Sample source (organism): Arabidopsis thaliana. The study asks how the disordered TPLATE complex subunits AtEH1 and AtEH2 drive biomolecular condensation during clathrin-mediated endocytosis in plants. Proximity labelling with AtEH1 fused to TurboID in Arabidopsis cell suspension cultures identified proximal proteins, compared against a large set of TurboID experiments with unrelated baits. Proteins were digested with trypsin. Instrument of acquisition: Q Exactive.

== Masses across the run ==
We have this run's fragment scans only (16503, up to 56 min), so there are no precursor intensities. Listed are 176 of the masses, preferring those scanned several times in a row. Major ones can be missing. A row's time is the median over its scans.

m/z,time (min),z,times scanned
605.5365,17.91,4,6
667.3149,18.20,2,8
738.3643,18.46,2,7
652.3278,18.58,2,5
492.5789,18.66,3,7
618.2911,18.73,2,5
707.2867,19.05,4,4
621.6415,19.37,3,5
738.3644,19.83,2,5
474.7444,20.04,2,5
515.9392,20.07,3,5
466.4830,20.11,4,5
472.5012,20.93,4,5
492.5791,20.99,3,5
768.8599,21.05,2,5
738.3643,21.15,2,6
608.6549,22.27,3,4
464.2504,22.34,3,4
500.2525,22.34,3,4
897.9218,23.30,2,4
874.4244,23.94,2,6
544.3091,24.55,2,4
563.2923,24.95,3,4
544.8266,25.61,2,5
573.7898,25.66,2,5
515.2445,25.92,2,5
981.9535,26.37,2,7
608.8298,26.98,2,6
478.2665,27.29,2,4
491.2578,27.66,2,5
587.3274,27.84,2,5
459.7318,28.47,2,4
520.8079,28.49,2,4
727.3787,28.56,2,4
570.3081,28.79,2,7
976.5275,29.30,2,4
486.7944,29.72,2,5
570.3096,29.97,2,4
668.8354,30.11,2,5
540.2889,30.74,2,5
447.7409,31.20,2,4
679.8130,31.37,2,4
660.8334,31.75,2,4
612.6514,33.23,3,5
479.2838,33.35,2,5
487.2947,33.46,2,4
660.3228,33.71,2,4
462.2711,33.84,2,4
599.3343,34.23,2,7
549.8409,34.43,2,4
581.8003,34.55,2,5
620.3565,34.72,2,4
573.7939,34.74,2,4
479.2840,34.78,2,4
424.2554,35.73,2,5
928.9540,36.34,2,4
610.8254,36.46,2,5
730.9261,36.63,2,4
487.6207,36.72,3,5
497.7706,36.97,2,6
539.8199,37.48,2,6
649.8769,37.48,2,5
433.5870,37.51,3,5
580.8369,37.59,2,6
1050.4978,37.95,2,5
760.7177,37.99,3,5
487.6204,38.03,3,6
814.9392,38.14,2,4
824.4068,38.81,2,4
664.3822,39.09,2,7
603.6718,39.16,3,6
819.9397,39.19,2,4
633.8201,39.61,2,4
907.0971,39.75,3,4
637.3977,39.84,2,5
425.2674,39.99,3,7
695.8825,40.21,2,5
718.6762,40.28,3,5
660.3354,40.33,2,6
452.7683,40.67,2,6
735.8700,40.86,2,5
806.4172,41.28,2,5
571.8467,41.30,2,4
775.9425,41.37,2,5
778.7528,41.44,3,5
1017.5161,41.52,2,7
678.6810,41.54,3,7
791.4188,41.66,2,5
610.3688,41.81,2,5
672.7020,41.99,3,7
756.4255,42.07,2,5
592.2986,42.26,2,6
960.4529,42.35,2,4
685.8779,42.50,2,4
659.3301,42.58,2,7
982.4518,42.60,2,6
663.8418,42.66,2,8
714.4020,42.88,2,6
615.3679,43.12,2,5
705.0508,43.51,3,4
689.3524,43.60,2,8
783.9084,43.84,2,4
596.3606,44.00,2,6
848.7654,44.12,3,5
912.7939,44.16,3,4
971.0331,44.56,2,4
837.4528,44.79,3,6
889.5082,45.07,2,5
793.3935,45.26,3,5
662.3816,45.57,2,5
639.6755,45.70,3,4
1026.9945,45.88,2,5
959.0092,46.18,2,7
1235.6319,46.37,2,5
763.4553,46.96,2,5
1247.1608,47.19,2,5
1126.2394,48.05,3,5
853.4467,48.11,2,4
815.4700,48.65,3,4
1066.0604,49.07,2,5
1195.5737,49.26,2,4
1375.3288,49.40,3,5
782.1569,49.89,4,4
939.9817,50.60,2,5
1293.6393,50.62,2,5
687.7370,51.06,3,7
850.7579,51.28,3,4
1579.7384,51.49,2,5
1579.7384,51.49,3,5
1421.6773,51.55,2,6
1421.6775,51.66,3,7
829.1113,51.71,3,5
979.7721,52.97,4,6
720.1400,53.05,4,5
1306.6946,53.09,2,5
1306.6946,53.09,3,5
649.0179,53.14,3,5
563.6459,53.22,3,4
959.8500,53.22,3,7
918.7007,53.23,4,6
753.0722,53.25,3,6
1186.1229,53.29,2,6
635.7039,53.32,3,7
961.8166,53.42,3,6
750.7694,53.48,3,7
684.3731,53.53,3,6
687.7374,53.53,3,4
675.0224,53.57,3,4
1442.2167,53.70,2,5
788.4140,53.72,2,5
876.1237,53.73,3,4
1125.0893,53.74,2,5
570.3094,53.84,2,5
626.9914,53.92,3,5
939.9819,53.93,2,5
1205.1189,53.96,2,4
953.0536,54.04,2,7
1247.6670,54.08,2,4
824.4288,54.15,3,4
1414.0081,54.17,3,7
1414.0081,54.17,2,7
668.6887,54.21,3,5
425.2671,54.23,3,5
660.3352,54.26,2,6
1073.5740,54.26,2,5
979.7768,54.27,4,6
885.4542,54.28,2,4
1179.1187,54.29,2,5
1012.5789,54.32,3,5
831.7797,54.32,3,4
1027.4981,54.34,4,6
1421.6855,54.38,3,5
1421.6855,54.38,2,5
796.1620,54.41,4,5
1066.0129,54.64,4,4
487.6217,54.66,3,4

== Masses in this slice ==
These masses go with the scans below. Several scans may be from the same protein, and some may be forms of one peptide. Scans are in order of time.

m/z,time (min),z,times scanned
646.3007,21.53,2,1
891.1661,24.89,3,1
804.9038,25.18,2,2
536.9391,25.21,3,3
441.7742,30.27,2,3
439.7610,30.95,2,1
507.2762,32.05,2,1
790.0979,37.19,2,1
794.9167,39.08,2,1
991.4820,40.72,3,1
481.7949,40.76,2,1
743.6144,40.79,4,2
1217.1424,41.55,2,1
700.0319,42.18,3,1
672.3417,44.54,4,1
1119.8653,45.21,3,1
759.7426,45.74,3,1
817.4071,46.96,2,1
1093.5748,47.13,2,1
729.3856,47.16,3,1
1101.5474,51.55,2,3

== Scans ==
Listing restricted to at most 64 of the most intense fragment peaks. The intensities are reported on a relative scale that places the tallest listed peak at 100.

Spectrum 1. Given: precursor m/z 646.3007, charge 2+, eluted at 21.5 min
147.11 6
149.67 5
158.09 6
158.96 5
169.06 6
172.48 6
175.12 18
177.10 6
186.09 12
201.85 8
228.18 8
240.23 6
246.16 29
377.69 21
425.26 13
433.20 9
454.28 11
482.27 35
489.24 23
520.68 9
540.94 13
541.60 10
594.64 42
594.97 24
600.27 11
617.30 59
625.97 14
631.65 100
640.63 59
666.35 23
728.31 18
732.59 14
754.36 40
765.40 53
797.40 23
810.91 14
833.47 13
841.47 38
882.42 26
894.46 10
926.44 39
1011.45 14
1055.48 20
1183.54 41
Labelled peaks: none
Proposed sequence: unknown

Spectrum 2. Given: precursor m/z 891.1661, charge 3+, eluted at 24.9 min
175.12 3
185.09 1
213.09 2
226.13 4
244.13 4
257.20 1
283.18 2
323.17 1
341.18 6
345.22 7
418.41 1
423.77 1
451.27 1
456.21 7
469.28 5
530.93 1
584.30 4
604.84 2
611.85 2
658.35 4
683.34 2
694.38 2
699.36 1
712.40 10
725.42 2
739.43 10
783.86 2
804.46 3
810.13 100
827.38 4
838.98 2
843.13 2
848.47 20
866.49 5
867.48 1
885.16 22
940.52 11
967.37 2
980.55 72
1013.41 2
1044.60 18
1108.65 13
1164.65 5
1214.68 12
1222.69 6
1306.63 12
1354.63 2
Labelled peaks: {"y1": 175.12, "internal PS": 185.09, "internal DP": 213.09, "b2": 244.13, "internal KK": 257.20, "internal GPK": 283.18, "b3-H2O": 323.17, "b3": 341.18, "y3": 345.22, "b4": 456.21, "internal PDKK": 469.28, "b5": 584.30, "b11 2+": 604.84, "y12 2+": 611.85, "y6": 658.35, "b6-H2O": 694.38, "b6": 712.40, "y23 3+": 810.13, "y24 3+": 848.47, "b16 2+": 866.49, "precursor-H2O 3+": 885.16, "y9": 940.52, "y19 2+": 980.55, "y20 2+": 1044.60, "y21 2+": 1108.65, "y23 2+": 1214.68, "y12": 1222.69}
Proposed sequence: KDPDKKPSVNVIQGPKPGKPTDLGR (very high, 98%)

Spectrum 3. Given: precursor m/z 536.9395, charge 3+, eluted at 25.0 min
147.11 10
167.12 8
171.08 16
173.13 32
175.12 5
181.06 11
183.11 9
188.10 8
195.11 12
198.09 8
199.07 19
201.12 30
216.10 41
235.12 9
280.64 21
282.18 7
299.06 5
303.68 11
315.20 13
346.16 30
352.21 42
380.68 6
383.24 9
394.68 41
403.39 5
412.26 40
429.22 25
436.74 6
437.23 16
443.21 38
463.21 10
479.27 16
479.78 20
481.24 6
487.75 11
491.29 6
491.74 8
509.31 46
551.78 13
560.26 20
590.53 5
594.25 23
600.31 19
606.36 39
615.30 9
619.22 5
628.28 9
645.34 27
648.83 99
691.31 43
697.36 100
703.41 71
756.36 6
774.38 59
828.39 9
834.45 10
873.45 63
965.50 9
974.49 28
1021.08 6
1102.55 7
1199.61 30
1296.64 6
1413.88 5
Labelled peaks: {"y1": 147.11, "internal PP-CO": 167.12, "a2": 188.10, "internal PP": 195.11, "b2-H2O": 198.09, "b2-NH3": 199.07, "y2-NH3": 201.12, "b2": 216.10, "internal PH": 235.12, "y6 2+": 303.68, "y3": 315.20, "y7 2+": 352.21, "y4": 412.26, "internal PPHM": 463.21, "y5": 509.31, "y10 2+": 551.78, "internal PPPHM": 560.26, "internal PPHMM": 594.25, "y11 2+": 600.31, "y6": 606.36, "y12 2+": 648.83, "internal PPPHMM": 691.31, "y13 2+": 697.36, "y7": 703.41, "y8": 834.45, "y9": 965.50, "y10": 1102.55, "y11": 1199.61, "y12": 1296.64}
Proposed sequence: TNPPPHMMPPPPPAK (very high, 99%)
Probable second peptide in the scan: VTVEFDHVK (2+), giving y3 383.24, y5 645.34, b7 828.39, y7 873.45, y8 974.49

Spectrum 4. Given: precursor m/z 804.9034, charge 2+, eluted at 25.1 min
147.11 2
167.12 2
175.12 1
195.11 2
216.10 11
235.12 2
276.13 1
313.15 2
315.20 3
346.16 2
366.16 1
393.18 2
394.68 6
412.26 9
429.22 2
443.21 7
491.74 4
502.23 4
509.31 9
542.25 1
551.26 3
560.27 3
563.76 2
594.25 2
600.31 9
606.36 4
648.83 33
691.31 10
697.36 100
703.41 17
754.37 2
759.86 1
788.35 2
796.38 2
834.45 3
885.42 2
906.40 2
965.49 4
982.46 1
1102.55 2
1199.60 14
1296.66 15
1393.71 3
Same neutral mass as scan 3, in a different charge state and at about the same time. The peaks in common include that scan's y8, y9, y10, y11, y11 2+, y12, y12 2+ and y13 2+.
Labelled peaks: {"y1": 147.11, "internal PP-CO": 167.12, "internal PP": 195.11, "b2": 216.10, "internal PH": 235.12, "b3": 313.15, "y3": 315.20, "internal PHM": 366.16, "b4-NH3": 393.18, "y4": 412.26, "b9 2+": 502.23, "y5": 509.31, "b10-NH3 2+": 542.25, "internal PPPHM": 560.27, "internal PPHMM": 594.25, "y11 2+": 600.31, "y6": 606.36, "y12 2+": 648.83, "internal PPPHMM": 691.31, "y13 2+": 697.36, "y7": 703.41, "y14 2+": 754.37, "precursor-NH3 2+": 796.38, "y8": 834.45, "b8": 906.40, "y9": 965.49, "y10": 1102.55, "y11": 1199.60, "y12": 1296.66, "y13": 1393.71}
Proposed sequence: TNPPPHMMPPPPPAK (very high, 99%)

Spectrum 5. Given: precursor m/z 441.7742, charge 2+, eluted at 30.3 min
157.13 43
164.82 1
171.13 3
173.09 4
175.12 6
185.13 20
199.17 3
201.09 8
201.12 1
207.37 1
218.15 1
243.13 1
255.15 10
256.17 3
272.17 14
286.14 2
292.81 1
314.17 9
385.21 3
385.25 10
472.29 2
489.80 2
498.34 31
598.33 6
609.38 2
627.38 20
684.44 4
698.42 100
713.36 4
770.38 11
Labelled peaks: {"a2": 157.13, "internal AE-CO": 173.09, "y1": 175.12, "b2": 185.13, "internal AE": 201.09, "internal EL": 243.13, "y2-NH3": 255.15, "b3": 256.17, "y2": 272.17, "internal IAE": 314.17, "b4": 385.21, "y3": 385.25, "y4": 498.34, "y5": 627.38, "y6": 698.42}
Proposed sequence: AIAELIPR (very high, 99%)

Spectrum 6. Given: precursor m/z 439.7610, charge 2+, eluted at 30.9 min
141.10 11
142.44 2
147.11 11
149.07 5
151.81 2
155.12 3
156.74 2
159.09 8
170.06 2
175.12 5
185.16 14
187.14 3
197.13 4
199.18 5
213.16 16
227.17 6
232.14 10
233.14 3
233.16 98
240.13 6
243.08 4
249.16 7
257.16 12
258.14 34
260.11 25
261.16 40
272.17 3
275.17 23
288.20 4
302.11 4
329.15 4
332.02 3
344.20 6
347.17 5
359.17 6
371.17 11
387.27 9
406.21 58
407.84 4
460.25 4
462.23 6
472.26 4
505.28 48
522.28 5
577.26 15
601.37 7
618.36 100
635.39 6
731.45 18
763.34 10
Labelled peaks: {"y1": 147.11, "internal IV-CO": 185.16, "internal LI-CO": 199.18, "internal IV": 213.16, "internal LI": 227.17, "a2": 233.16, "y2-H2O": 257.16, "y2-NH3": 258.14, "internal MQ": 260.11, "b2": 261.16, "y2": 275.17, "internal IVM": 344.20, "internal VMQ": 359.17, "y3": 406.21, "internal IVMQ": 472.26, "y4": 505.28, "y5": 618.36, "y6": 731.45}
Proposed sequence: FLIVMQK (very high, 99%)

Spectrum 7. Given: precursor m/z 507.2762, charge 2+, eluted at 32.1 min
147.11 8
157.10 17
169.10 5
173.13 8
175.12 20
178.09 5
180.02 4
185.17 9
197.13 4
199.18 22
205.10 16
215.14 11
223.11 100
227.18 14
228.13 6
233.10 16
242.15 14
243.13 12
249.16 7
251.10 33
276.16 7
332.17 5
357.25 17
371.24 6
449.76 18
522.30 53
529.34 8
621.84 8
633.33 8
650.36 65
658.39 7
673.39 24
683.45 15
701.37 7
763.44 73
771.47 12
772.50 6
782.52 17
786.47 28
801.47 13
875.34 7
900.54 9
Labelled peaks: {"y1": 175.12, "a2": 223.11, "b2-H2O": 233.10, "internal LQ": 242.15, "b2": 251.10, "y2": 276.16, "y4": 522.30, "y5-NH3": 633.33, "y5": 650.36, "y6": 763.44}
Proposed sequence: SYLQFVTR (very high, 99%)

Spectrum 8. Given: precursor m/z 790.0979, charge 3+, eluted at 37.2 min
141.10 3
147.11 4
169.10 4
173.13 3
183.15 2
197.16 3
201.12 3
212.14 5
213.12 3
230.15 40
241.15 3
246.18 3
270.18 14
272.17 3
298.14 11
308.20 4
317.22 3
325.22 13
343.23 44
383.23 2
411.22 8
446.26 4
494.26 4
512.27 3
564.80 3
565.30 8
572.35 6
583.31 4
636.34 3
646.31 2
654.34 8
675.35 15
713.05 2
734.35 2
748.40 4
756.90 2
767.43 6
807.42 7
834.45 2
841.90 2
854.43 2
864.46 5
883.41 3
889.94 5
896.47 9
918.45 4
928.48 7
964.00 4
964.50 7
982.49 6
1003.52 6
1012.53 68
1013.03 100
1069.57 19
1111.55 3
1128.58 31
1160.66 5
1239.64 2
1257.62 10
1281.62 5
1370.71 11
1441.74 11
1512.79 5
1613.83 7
Labelled peaks: none
Proposed sequence: no peptide assigned
Several fragments fit a peptide of similar m/z: TKIPAELTAALEPIKDNDEAVK (3+), giving y1 147.11, b2 230.15, y2 246.18, y3 317.22, b3 343.23, y4 446.26, y8 918.45, y10 1128.58, y12 1370.71, y13 1441.74, y14 1512.79, y15 1613.83

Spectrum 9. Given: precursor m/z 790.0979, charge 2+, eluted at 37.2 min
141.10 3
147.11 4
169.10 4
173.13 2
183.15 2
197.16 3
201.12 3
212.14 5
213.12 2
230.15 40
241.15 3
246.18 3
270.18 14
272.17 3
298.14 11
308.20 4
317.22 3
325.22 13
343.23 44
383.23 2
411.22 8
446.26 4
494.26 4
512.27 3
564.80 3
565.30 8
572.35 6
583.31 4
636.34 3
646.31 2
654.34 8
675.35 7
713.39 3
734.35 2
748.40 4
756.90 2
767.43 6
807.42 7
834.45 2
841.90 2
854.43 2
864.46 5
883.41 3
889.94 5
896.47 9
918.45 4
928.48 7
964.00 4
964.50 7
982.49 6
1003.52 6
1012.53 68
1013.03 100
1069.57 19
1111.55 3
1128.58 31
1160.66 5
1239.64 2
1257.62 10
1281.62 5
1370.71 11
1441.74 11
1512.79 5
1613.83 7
Labelled peaks: none
Proposed sequence: no confident match
Several fragments fit a peptide of similar m/z: TKIPAELTAALEPIKDNDEAVK (3+), giving y1 147.11, b2 230.15, y2 246.18, y3 317.22, b3 343.23, y4 446.26, y8 918.45, y10 1128.58, y12 1370.71, y13 1441.74, y14 1512.79, y15 1613.83

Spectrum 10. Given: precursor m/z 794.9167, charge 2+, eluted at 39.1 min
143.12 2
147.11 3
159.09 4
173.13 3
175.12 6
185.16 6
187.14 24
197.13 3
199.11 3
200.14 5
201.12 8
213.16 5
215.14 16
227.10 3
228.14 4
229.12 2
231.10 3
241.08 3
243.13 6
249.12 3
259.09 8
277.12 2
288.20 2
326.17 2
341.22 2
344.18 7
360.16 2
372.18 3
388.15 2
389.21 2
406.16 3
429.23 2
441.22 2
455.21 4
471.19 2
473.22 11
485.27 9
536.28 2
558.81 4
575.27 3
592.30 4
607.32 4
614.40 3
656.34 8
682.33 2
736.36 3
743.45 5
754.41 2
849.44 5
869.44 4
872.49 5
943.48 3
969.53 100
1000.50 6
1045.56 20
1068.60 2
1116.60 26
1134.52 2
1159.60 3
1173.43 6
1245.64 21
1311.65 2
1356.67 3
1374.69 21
Labelled peaks: {"y1": 175.12, "a2": 187.14, "b2-H2O": 197.13, "internal PE-CO": 199.11, "internal NL-CO": 200.14, "internal EV-CO": 201.12, "b2": 215.14, "internal PE": 227.10, "internal NL": 228.14, "internal EV": 229.12, "internal EE-H2O": 241.08, "internal LE": 243.13, "internal EF-CO": 249.12, "internal EE": 259.09, "internal EF": 277.12, "y2": 288.20, "b3-H2O": 326.17, "internal NLI": 341.22, "b3": 344.18, "internal LEE": 372.18, "internal EEF-H2O": 388.15, "internal EEF": 406.16, "b4-H2O": 455.21, "b4": 473.22, "y8 2+": 485.27, "y9 2+": 558.81, "y5": 614.40, "y6": 743.45, "y7": 872.49, "y8": 969.53, "y9": 1116.60, "y10": 1245.64, "y11-H2O": 1356.67, "y11": 1374.69}
Proposed sequence: TLEEFPEEVNLIR (very high, 99%)

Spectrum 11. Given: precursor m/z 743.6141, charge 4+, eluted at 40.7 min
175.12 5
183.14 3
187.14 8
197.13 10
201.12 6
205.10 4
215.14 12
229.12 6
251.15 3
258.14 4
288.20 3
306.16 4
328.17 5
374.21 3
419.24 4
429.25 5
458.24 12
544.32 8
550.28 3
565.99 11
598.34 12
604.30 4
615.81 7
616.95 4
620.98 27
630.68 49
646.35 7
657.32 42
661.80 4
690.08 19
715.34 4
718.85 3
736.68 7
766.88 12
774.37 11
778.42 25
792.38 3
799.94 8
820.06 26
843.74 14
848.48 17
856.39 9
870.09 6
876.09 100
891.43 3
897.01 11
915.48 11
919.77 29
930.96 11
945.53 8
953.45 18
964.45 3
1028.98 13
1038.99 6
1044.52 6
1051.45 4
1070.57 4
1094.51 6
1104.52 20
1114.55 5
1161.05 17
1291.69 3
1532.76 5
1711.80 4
Labelled peaks: {"y1": 175.12, "a2": 187.14, "b2-H2O": 197.13, "b2": 215.14, "internal HL": 251.15, "internal SAV": 258.14, "internal PAH": 306.16, "b3-H2O": 328.17, "y3": 374.21, "internal PAHL": 419.24, "y8 2+": 458.24, "y5": 544.32, "y16 3+": 620.98, "y23 4+": 657.32, "y24 4+": 690.08, "y25 4+": 715.34, "y19 3+": 736.68, "y13 2+": 766.88, "y20 3+": 774.37, "y7": 778.42, "y21 3+": 820.06, "y22 3+": 843.74, "y23 3+": 876.09, "y8": 915.48, "y24 3+": 919.77, "y16 2+": 930.96, "y25 3+": 953.45, "b17 2+": 964.45, "b18 2+": 1028.98, "y18 2+": 1038.99, "y9": 1044.52, "y19 2+": 1104.52, "y20 2+": 1161.05, "y13": 1532.76}
Proposed sequence: ITMPAHLMTDGRDPMLFEHFSAVAQR (very high, 99%)

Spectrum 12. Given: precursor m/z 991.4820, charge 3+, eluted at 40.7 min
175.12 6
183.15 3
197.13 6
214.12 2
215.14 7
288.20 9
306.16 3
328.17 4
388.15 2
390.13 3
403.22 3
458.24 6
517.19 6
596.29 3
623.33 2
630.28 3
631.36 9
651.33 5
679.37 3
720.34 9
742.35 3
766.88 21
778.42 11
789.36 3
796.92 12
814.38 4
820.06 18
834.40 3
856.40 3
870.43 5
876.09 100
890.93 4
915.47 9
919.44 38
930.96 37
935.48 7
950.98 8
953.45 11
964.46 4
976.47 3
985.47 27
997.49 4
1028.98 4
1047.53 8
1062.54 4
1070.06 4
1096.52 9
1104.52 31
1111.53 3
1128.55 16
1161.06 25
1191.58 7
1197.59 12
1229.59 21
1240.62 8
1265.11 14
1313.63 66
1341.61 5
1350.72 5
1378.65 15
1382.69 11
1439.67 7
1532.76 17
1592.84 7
Labelled peaks: {"y1": 175.12, "b2-H2O": 197.13, "b2": 215.14, "internal PAH": 306.16, "b3-H2O": 328.17, "y8 2+": 458.24, "y10 2+": 596.29, "a6": 623.33, "b6": 651.33, "b13 2+": 720.34, "y13 2+": 766.88, "y7": 778.42, "y23 3+": 876.09, "b16 2+": 890.93, "y8": 915.47, "y16 2+": 930.96, "y25 3+": 953.45, "b17 2+": 964.46, "precursor-NH3 3+": 985.47, "b18 2+": 1028.98, "y19 2+": 1104.52, "b10": 1111.53, "y20 2+": 1161.06, "y10": 1191.58, "y21 2+": 1229.59, "y22 2+": 1265.11, "y23 2+": 1313.63, "b13": 1439.67, "y13": 1532.76}
Proposed sequence: ITMPAHLMTDGRDPMLFEHFSAVAQR via the M+1 peak (very high, 99%)

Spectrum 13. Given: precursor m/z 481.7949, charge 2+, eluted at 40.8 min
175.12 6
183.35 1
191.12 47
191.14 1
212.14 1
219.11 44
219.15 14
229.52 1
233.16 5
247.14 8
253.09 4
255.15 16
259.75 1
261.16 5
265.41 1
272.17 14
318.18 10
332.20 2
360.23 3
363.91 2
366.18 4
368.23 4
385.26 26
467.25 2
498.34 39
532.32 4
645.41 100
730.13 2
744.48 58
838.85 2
Labelled peaks: {"y1": 175.12, "a2": 191.12, "b2": 219.11, "internal FV-CO": 219.15, "internal FL-CO": 233.16, "internal FV": 247.14, "y2-NH3": 255.15, "internal FL": 261.16, "y2": 272.17, "b3": 318.18, "internal VFL": 360.23, "y3-NH3": 368.23, "y3": 385.26, "y4": 498.34, "y5": 645.41, "y6": 744.48}
Proposed sequence: AFVFLLPR (very high, 99%)

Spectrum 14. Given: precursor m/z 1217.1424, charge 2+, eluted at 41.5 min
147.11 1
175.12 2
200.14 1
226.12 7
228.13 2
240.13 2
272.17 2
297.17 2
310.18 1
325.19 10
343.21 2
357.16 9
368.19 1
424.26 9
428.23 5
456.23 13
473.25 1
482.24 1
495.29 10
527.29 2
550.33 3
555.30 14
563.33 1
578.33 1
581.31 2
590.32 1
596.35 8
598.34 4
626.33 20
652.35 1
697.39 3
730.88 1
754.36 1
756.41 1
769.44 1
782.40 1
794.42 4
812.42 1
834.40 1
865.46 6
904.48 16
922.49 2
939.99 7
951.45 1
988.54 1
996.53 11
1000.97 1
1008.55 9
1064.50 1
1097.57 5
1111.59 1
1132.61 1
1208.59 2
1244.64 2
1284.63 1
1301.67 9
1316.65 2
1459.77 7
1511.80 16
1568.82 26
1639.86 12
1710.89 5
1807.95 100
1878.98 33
Labelled peaks: {"y1": 175.12, "internal QV-CO": 200.14, "internal PQ": 226.12, "internal QV": 228.13, "internal APA": 240.13, "y2": 272.17, "internal PQV": 325.19, "y3": 343.21, "b3": 357.16, "internal PQVV": 424.26, "a4": 428.23, "b4": 456.23, "internal PQVVA": 495.29, "b5": 555.30, "y6": 596.35, "a6": 598.34, "b6": 626.33, "y7": 697.39, "y15 2+": 756.41, "b8": 794.42, "b9": 865.46, "y19 2+": 904.48, "b10": 922.49, "y20 2+": 939.99, "y10": 996.53, "y11": 1097.57, "b12": 1132.61, "y12": 1244.64, "y13-NH3": 1284.63, "y13": 1301.67, "y15": 1511.80, "y16": 1568.82, "y17": 1639.86, "y18": 1710.89, "y19": 1807.95, "y20": 1878.98}
Proposed sequence: MPQVVAPAAGPIGFTPMATPGVAPR (very high, 99%)

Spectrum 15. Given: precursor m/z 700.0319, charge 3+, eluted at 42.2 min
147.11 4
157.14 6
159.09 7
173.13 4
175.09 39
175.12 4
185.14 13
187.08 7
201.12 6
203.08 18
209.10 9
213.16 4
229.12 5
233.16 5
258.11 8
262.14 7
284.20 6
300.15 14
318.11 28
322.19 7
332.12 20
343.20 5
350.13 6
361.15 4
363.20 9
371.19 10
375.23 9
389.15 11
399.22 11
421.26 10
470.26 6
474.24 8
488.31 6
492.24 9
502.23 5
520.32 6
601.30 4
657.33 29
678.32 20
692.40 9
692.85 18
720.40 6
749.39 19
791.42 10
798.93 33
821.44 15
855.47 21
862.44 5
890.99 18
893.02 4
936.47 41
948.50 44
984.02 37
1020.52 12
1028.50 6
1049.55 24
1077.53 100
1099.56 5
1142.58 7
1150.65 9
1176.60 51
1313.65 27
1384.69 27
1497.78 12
Labelled peaks: {"a2": 175.09, "y1": 175.12, "b2": 203.08, "internal AH": 209.10, "internal LV": 213.16, "internal ADA": 258.11, "internal ALV": 284.20, "internal DAL": 300.15, "b3": 318.11, "internal IAH": 322.19, "internal GTAL": 343.20, "a4": 361.15, "y3": 363.20, "internal ADAL": 371.19, "b4": 389.15, "internal DALV": 399.22, "internal VIAH": 421.26, "a5": 474.24, "y4": 492.24, "b5": 502.23, "b6": 601.30, "y12 2+": 657.33, "y5": 678.32, "y13 2+": 692.85, "y14 2+": 749.39, "y15 2+": 798.93, "y16 2+": 855.47, "y7": 862.44, "y17 2+": 890.99, "y18 2+": 948.50, "y19 2+": 984.02, "y9": 1020.52, "y10": 1077.53, "y11": 1176.60, "y12": 1313.65, "y13": 1384.69, "y14": 1497.78}
Proposed sequence: MADALVIAHVGGTALWESTR (very high, 99%)
Probable second peptide in the scan: DSFLDEGFILDK (2+), giving y1 147.11, y2 262.14, b3 350.13, y3 375.23, y4 488.31, y6 692.40, y7 821.44, y8 936.47, y9 1049.55

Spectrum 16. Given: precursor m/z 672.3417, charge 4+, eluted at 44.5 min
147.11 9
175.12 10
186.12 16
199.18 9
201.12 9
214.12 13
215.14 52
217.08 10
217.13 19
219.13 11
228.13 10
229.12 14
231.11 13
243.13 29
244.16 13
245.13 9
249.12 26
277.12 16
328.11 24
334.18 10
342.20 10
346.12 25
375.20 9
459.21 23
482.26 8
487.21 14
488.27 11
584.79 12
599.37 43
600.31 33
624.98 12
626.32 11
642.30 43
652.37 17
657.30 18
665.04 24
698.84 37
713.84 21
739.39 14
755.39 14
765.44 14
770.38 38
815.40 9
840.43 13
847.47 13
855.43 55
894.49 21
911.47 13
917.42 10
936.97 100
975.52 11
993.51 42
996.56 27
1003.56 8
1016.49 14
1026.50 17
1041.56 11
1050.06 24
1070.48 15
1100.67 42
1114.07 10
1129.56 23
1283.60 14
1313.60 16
Labelled peaks: {"y1": 147.11, "internal ID-CO": 201.12, "a2": 215.14, "internal DT": 217.08, "internal ID": 229.12, "b2": 243.13, "y2": 244.16, "internal EDT-H2O": 328.11, "internal IYG": 334.18, "internal LID": 342.20, "internal EDT": 346.12, "y3": 375.20, "b4": 459.21, "y5": 600.31, "y16 3+": 624.98, "y11 2+": 657.30, "y12 2+": 713.84, "y13 2+": 770.38, "y15 2+": 855.43, "y16 2+": 936.97, "y17 2+": 993.51, "b9-H2O": 1016.49, "y18 2+": 1050.06, "y9": 1070.48, "y11": 1313.60}
Proposed sequence: LEDTELIYGILIDKDMSHPQMPK (very high, 99%)

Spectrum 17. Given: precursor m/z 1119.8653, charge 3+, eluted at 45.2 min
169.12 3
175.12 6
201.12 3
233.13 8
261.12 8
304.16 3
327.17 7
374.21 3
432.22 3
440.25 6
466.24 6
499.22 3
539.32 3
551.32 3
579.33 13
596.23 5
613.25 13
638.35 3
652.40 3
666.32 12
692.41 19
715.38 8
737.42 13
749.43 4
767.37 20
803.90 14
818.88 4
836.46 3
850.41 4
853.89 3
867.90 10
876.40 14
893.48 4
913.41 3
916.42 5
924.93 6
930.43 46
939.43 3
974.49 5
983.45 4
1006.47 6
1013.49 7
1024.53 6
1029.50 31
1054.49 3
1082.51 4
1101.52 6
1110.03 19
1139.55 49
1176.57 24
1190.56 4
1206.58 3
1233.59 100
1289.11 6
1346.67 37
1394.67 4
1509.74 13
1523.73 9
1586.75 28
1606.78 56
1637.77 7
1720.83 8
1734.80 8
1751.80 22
Labelled peaks: {"y1": 175.12, "b2": 201.12, "internal PY-CO": 233.13, "internal PY": 261.12, "y2": 304.16, "internal PYL": 374.21, "y3": 432.22, "b4": 466.24, "internal YTSF": 499.22, "b5": 579.33, "internal PGTENN": 613.25, "y5": 666.32, "b6": 692.41, "b7": 749.43, "y6": 767.37, "y13 2+": 803.90, "b8": 836.46, "b17-NH3 2+": 867.90, "b17 2+": 876.40, "b9": 893.48, "y7-NH3": 913.41, "b18-NH3 2+": 916.42, "b18 2+": 924.93, "y7": 930.43, "b19 2+": 1006.47, "b10": 1024.53, "y8": 1029.50, "b20-NH3 2+": 1054.49, "b21-H2O 2+": 1082.51, "y19-NH3 2+": 1101.52, "y19 2+": 1110.03, "b11": 1139.55, "y9": 1176.57, "y10": 1233.59, "y11": 1346.67, "b14": 1394.67, "y12": 1509.74, "b15": 1523.73, "y13": 1606.78, "b16": 1637.77, "y14": 1720.83, "b17-NH3": 1734.80, "b17": 1751.80}
Proposed sequence: TVQHLIGSGMDPGTENNPYLGFVYTSFQER (very high, 99%)

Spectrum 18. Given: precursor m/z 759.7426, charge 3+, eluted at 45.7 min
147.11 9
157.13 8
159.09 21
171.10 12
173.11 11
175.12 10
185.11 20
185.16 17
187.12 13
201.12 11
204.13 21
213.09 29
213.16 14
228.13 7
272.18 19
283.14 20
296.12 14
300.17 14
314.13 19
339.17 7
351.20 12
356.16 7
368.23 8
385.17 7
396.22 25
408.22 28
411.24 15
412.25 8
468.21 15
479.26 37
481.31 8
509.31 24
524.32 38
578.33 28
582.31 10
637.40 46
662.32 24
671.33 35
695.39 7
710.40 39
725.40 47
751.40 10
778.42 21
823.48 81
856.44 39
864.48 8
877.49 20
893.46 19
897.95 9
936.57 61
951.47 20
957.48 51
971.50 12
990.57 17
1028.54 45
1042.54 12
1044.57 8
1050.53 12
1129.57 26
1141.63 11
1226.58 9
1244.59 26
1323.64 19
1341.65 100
Labelled peaks: {"y1": 147.11, "imm. W": 159.09, "y2": 204.13, "internal PD": 213.09, "internal VAG": 228.13, "a2": 272.18, "internal PGGA": 283.14, "internal PDT-H2O": 296.12, "b2": 300.17, "internal PDT": 314.13, "y3": 351.20, "internal PDTA": 385.17, "internal PGGAI": 396.22, "y4": 408.22, "b3-NH3": 411.24, "b8 2+": 412.25, "y5": 479.26, "internal PGGAIL": 509.31, "y6": 578.33, "y13-H2O 2+": 662.32, "y13 2+": 671.33, "b7": 710.40, "y7": 725.40, "b8": 823.48, "y8": 856.44, "b9": 936.57, "y9": 957.48, "y11": 1129.57, "y12-H2O": 1226.58, "y12": 1244.59, "y13-H2O": 1323.64, "y13": 1341.65}
Proposed sequence: WLKPGGAILPDTATMFVAGFGK (very high, 99%)

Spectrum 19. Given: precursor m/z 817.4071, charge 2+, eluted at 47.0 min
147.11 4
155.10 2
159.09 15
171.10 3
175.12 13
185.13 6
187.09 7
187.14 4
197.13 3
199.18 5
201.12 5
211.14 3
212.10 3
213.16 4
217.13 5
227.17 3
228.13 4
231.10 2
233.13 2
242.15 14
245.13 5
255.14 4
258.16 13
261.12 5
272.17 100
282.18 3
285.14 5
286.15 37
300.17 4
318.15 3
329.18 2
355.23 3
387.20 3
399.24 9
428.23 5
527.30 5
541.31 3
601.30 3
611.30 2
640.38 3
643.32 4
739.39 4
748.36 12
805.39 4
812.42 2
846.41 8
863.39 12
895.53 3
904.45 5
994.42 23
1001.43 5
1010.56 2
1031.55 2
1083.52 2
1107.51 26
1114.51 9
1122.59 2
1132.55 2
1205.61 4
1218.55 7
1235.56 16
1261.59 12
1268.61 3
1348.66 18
Labelled peaks: {"imm. W": 159.09, "y1": 175.12, "internal LQ": 242.15, "y2-NH3": 255.14, "a2": 258.16, "y2": 272.17, "b2": 286.15, "internal WL": 300.17, "internal LQL": 355.23, "y3": 387.20, "b3": 399.24, "internal WLQ": 428.23, "b4": 527.30, "internal WLQL": 541.31, "y5": 601.30, "b5": 640.38, "y6": 748.36, "y7": 863.39, "y9": 1107.51, "y10-NH3": 1218.55, "y11": 1348.66}
Proposed sequence: VWLQLMDFVDDPR (very high, 99%)

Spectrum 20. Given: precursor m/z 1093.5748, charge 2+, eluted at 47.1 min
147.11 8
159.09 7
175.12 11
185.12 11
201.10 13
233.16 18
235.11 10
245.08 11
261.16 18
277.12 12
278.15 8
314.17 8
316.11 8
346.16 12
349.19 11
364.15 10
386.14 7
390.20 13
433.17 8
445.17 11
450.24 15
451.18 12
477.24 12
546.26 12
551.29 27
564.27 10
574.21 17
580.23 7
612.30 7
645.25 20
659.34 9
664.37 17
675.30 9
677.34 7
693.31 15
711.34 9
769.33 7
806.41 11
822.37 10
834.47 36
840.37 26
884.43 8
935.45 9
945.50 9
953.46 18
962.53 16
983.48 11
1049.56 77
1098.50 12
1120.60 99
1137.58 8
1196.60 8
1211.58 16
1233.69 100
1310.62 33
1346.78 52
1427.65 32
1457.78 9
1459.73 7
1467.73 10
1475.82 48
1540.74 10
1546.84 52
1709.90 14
Labelled peaks: {"y1": 147.11, "a2": 233.16, "internal YA": 235.11, "b2": 261.16, "internal FE": 277.12, "y2": 278.15, "internal AEI": 314.17, "y3": 349.19, "internal FES": 364.15, "b3": 390.20, "y4": 450.24, "internal ESYA": 451.18, "b4": 477.24, "y5": 551.29, "y6": 664.37, "b6-H2O": 693.31, "b6": 711.34, "b7-H2O": 822.37, "y8": 834.47, "b7": 840.37, "b8-H2O": 935.45, "y9-NH3": 945.50, "b8": 953.46, "y9": 962.53, "y10": 1049.56, "y11": 1120.60, "b10": 1137.58, "y12": 1233.69, "y13": 1346.78, "y14-H2O": 1457.78, "y14": 1475.82, "y15": 1546.84, "y16": 1709.90}
Proposed sequence: LFESYAEILASQGLLTTAMK (very high, 99%)

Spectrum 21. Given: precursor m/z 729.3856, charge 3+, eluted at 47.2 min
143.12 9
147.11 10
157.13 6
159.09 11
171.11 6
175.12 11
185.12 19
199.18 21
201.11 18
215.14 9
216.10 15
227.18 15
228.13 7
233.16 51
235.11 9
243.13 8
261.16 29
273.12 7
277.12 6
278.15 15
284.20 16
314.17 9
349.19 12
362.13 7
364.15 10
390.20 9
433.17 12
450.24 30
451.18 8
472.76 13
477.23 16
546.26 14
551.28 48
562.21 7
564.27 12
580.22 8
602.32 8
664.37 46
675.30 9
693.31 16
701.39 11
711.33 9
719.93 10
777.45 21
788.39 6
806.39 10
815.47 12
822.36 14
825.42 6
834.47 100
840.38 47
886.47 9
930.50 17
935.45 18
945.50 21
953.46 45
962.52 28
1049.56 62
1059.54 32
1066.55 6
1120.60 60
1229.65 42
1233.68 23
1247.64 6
The same neutral mass as scan 20, in a different charge state and at about the same time. Recurring here: scan 20's y4, y5, y6, y8, y9, y10, y11 and y12.
Labelled peaks: {"internal GL-CO": 143.12, "y1": 147.11, "internal GL": 171.11, "internal IL-CO": 199.18, "internal LT": 215.14, "internal SQ": 216.10, "internal IL": 227.18, "a2": 233.16, "internal YA": 235.11, "internal EI": 243.13, "b2": 261.16, "internal SQG": 273.12, "internal FE": 277.12, "y2": 278.15, "internal GLL": 284.20, "internal AEI": 314.17, "y3": 349.19, "internal FES": 364.15, "b3": 390.20, "y4": 450.24, "internal ESYA": 451.18, "y9-H2O 2+": 472.76, "b4": 477.23, "y5": 551.28, "y6": 664.37, "b6": 711.33, "y7": 777.45, "b7-H2O": 822.36, "y8": 834.47, "b7": 840.38, "b8-H2O": 935.45, "y9-NH3": 945.50, "b8": 953.46, "y9": 962.52, "y10": 1049.56, "b9": 1066.55, "y11": 1120.60, "y12": 1233.68}
Proposed sequence: LFESYAEILASQGLLTTAMK (very high, 99%)

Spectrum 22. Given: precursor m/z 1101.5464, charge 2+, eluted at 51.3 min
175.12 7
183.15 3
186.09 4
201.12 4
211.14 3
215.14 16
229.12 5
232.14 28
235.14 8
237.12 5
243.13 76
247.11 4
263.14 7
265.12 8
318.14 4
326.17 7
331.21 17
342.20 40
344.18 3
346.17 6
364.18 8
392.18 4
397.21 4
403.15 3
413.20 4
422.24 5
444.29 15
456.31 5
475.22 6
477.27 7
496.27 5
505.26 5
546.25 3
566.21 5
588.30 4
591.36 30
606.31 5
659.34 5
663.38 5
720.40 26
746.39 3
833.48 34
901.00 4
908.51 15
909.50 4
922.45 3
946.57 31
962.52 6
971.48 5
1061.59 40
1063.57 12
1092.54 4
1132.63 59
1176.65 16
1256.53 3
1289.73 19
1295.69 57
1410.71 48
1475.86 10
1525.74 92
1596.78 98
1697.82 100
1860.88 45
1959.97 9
Labelled peaks: {"y1": 175.12, "internal EV-CO": 201.12, "a2": 215.14, "internal EV": 229.12, "y2": 232.14, "internal VY-CO": 235.14, "internal YT-CO": 237.12, "b2": 243.13, "internal YT-H2O": 247.11, "internal VY": 263.14, "internal YT": 265.12, "y3": 331.21, "b3": 342.20, "internal VYT-H2O": 346.17, "internal VYT": 364.18, "internal EVY": 392.18, "internal TADD": 403.15, "y4": 444.29, "a4": 477.27, "b4": 505.26, "b5-H2O": 588.30, "y5": 591.36, "b5": 606.31, "b6-H2O": 659.34, "y6": 720.40, "y7": 833.48, "y16-NH3 2+": 922.45, "y8": 946.57, "y17-H2O 2+": 971.48, "y9": 1061.59, "precursor-H2O 2+": 1092.54, "y10": 1132.63, "b11": 1256.53, "y11": 1295.69, "y12": 1410.71, "y13": 1525.74, "y14": 1596.78, "y15": 1697.82, "y16": 1860.88, "y17": 1959.97}
Proposed sequence: LEVYTADDYADILEFLVGR (very high, 99%)

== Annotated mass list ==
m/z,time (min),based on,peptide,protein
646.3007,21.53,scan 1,not assigned,-
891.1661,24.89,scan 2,KDPDKKPSVNVIQGPKPGKPTDLGR,At2g20760
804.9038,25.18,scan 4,TNPPPHMMPPPPPAK,At2g20760
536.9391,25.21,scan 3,TNPPPHMMPPPPPAK,At2g20760
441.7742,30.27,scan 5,AIAELIPR,At2g20760 (or a close relative)
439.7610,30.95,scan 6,FLIVMQK,RPS15AA (or a close relative)
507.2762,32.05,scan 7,SYLQFVTR,hypothetical protein (A0A178UDA3)
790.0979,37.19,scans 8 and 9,not assigned,-
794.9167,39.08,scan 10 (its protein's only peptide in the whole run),TLEEFPEEVNLIR,hypothetical protein (A0A7G2FD65) (rests on one peptide)
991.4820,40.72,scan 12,ITMPAHLMTDGRDPMLFEHFSAVAQR via the M+1 peak,S-ACP-DES6
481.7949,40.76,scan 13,AFVFLLPR,hypothetical protein (A0A178UDA3)
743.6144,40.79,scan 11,ITMPAHLMTDGRDPMLFEHFSAVAQR,S-ACP-DES6
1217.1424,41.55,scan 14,MPQVVAPAAGPIGFTPMATPGVAPR,SEC31B
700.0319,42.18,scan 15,MADALVIAHVGGTALWESTR,SEC31B
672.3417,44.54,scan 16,LEDTELIYGILIDKDMSHPQMPK,CCT5
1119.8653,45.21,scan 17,TVQHLIGSGMDPGTENNPYLGFVYTSFQER,S-ACP-DES6
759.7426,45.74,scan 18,WLKPGGAILPDTATMFVAGFGK,PRMT3
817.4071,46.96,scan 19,VWLQLMDFVDDPR,hypothetical protein (A0A178UDA3)
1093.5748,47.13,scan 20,LFESYAEILASQGLLTTAMK,SEC31B
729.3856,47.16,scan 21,LFESYAEILASQGLLTTAMK,SEC31B
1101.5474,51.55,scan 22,LEVYTADDYADILEFLVGR,S-ACP-DES6

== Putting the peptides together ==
- Scans 2, 3, 4 and 5: 3 peptides of Clathrin light chain 1 (At2g20760, Q9SKU1). These scans cover residues 187-194, 206-230 and 240-254 of its 338 residues. 1 of the peptides could also come from a close relative.
- Scans 7, 13 and 19: 3 peptides of hypothetical protein (At5g05510, A0A178UDA3). These scans cover residues 77-89, 145-152 and 309-316 of its 471 residues.
- Scans 11, 12, 17 and 22: 3 peptides of Stearoyl-[acyl-carrier-protein] 9-desaturase 6, chloroplastic (S-ACP-DES6, Q84VY3). These scans cover residues 193-222 and 288-332 of its 391 residues.
- Scans 14, 15, 20 and 21: 3 peptides of Protein transport protein SEC31 homolog B (SEC31B, Q8L611). These scans cover residues 590-609, 740-759 and 934-958 of its 1104 residues.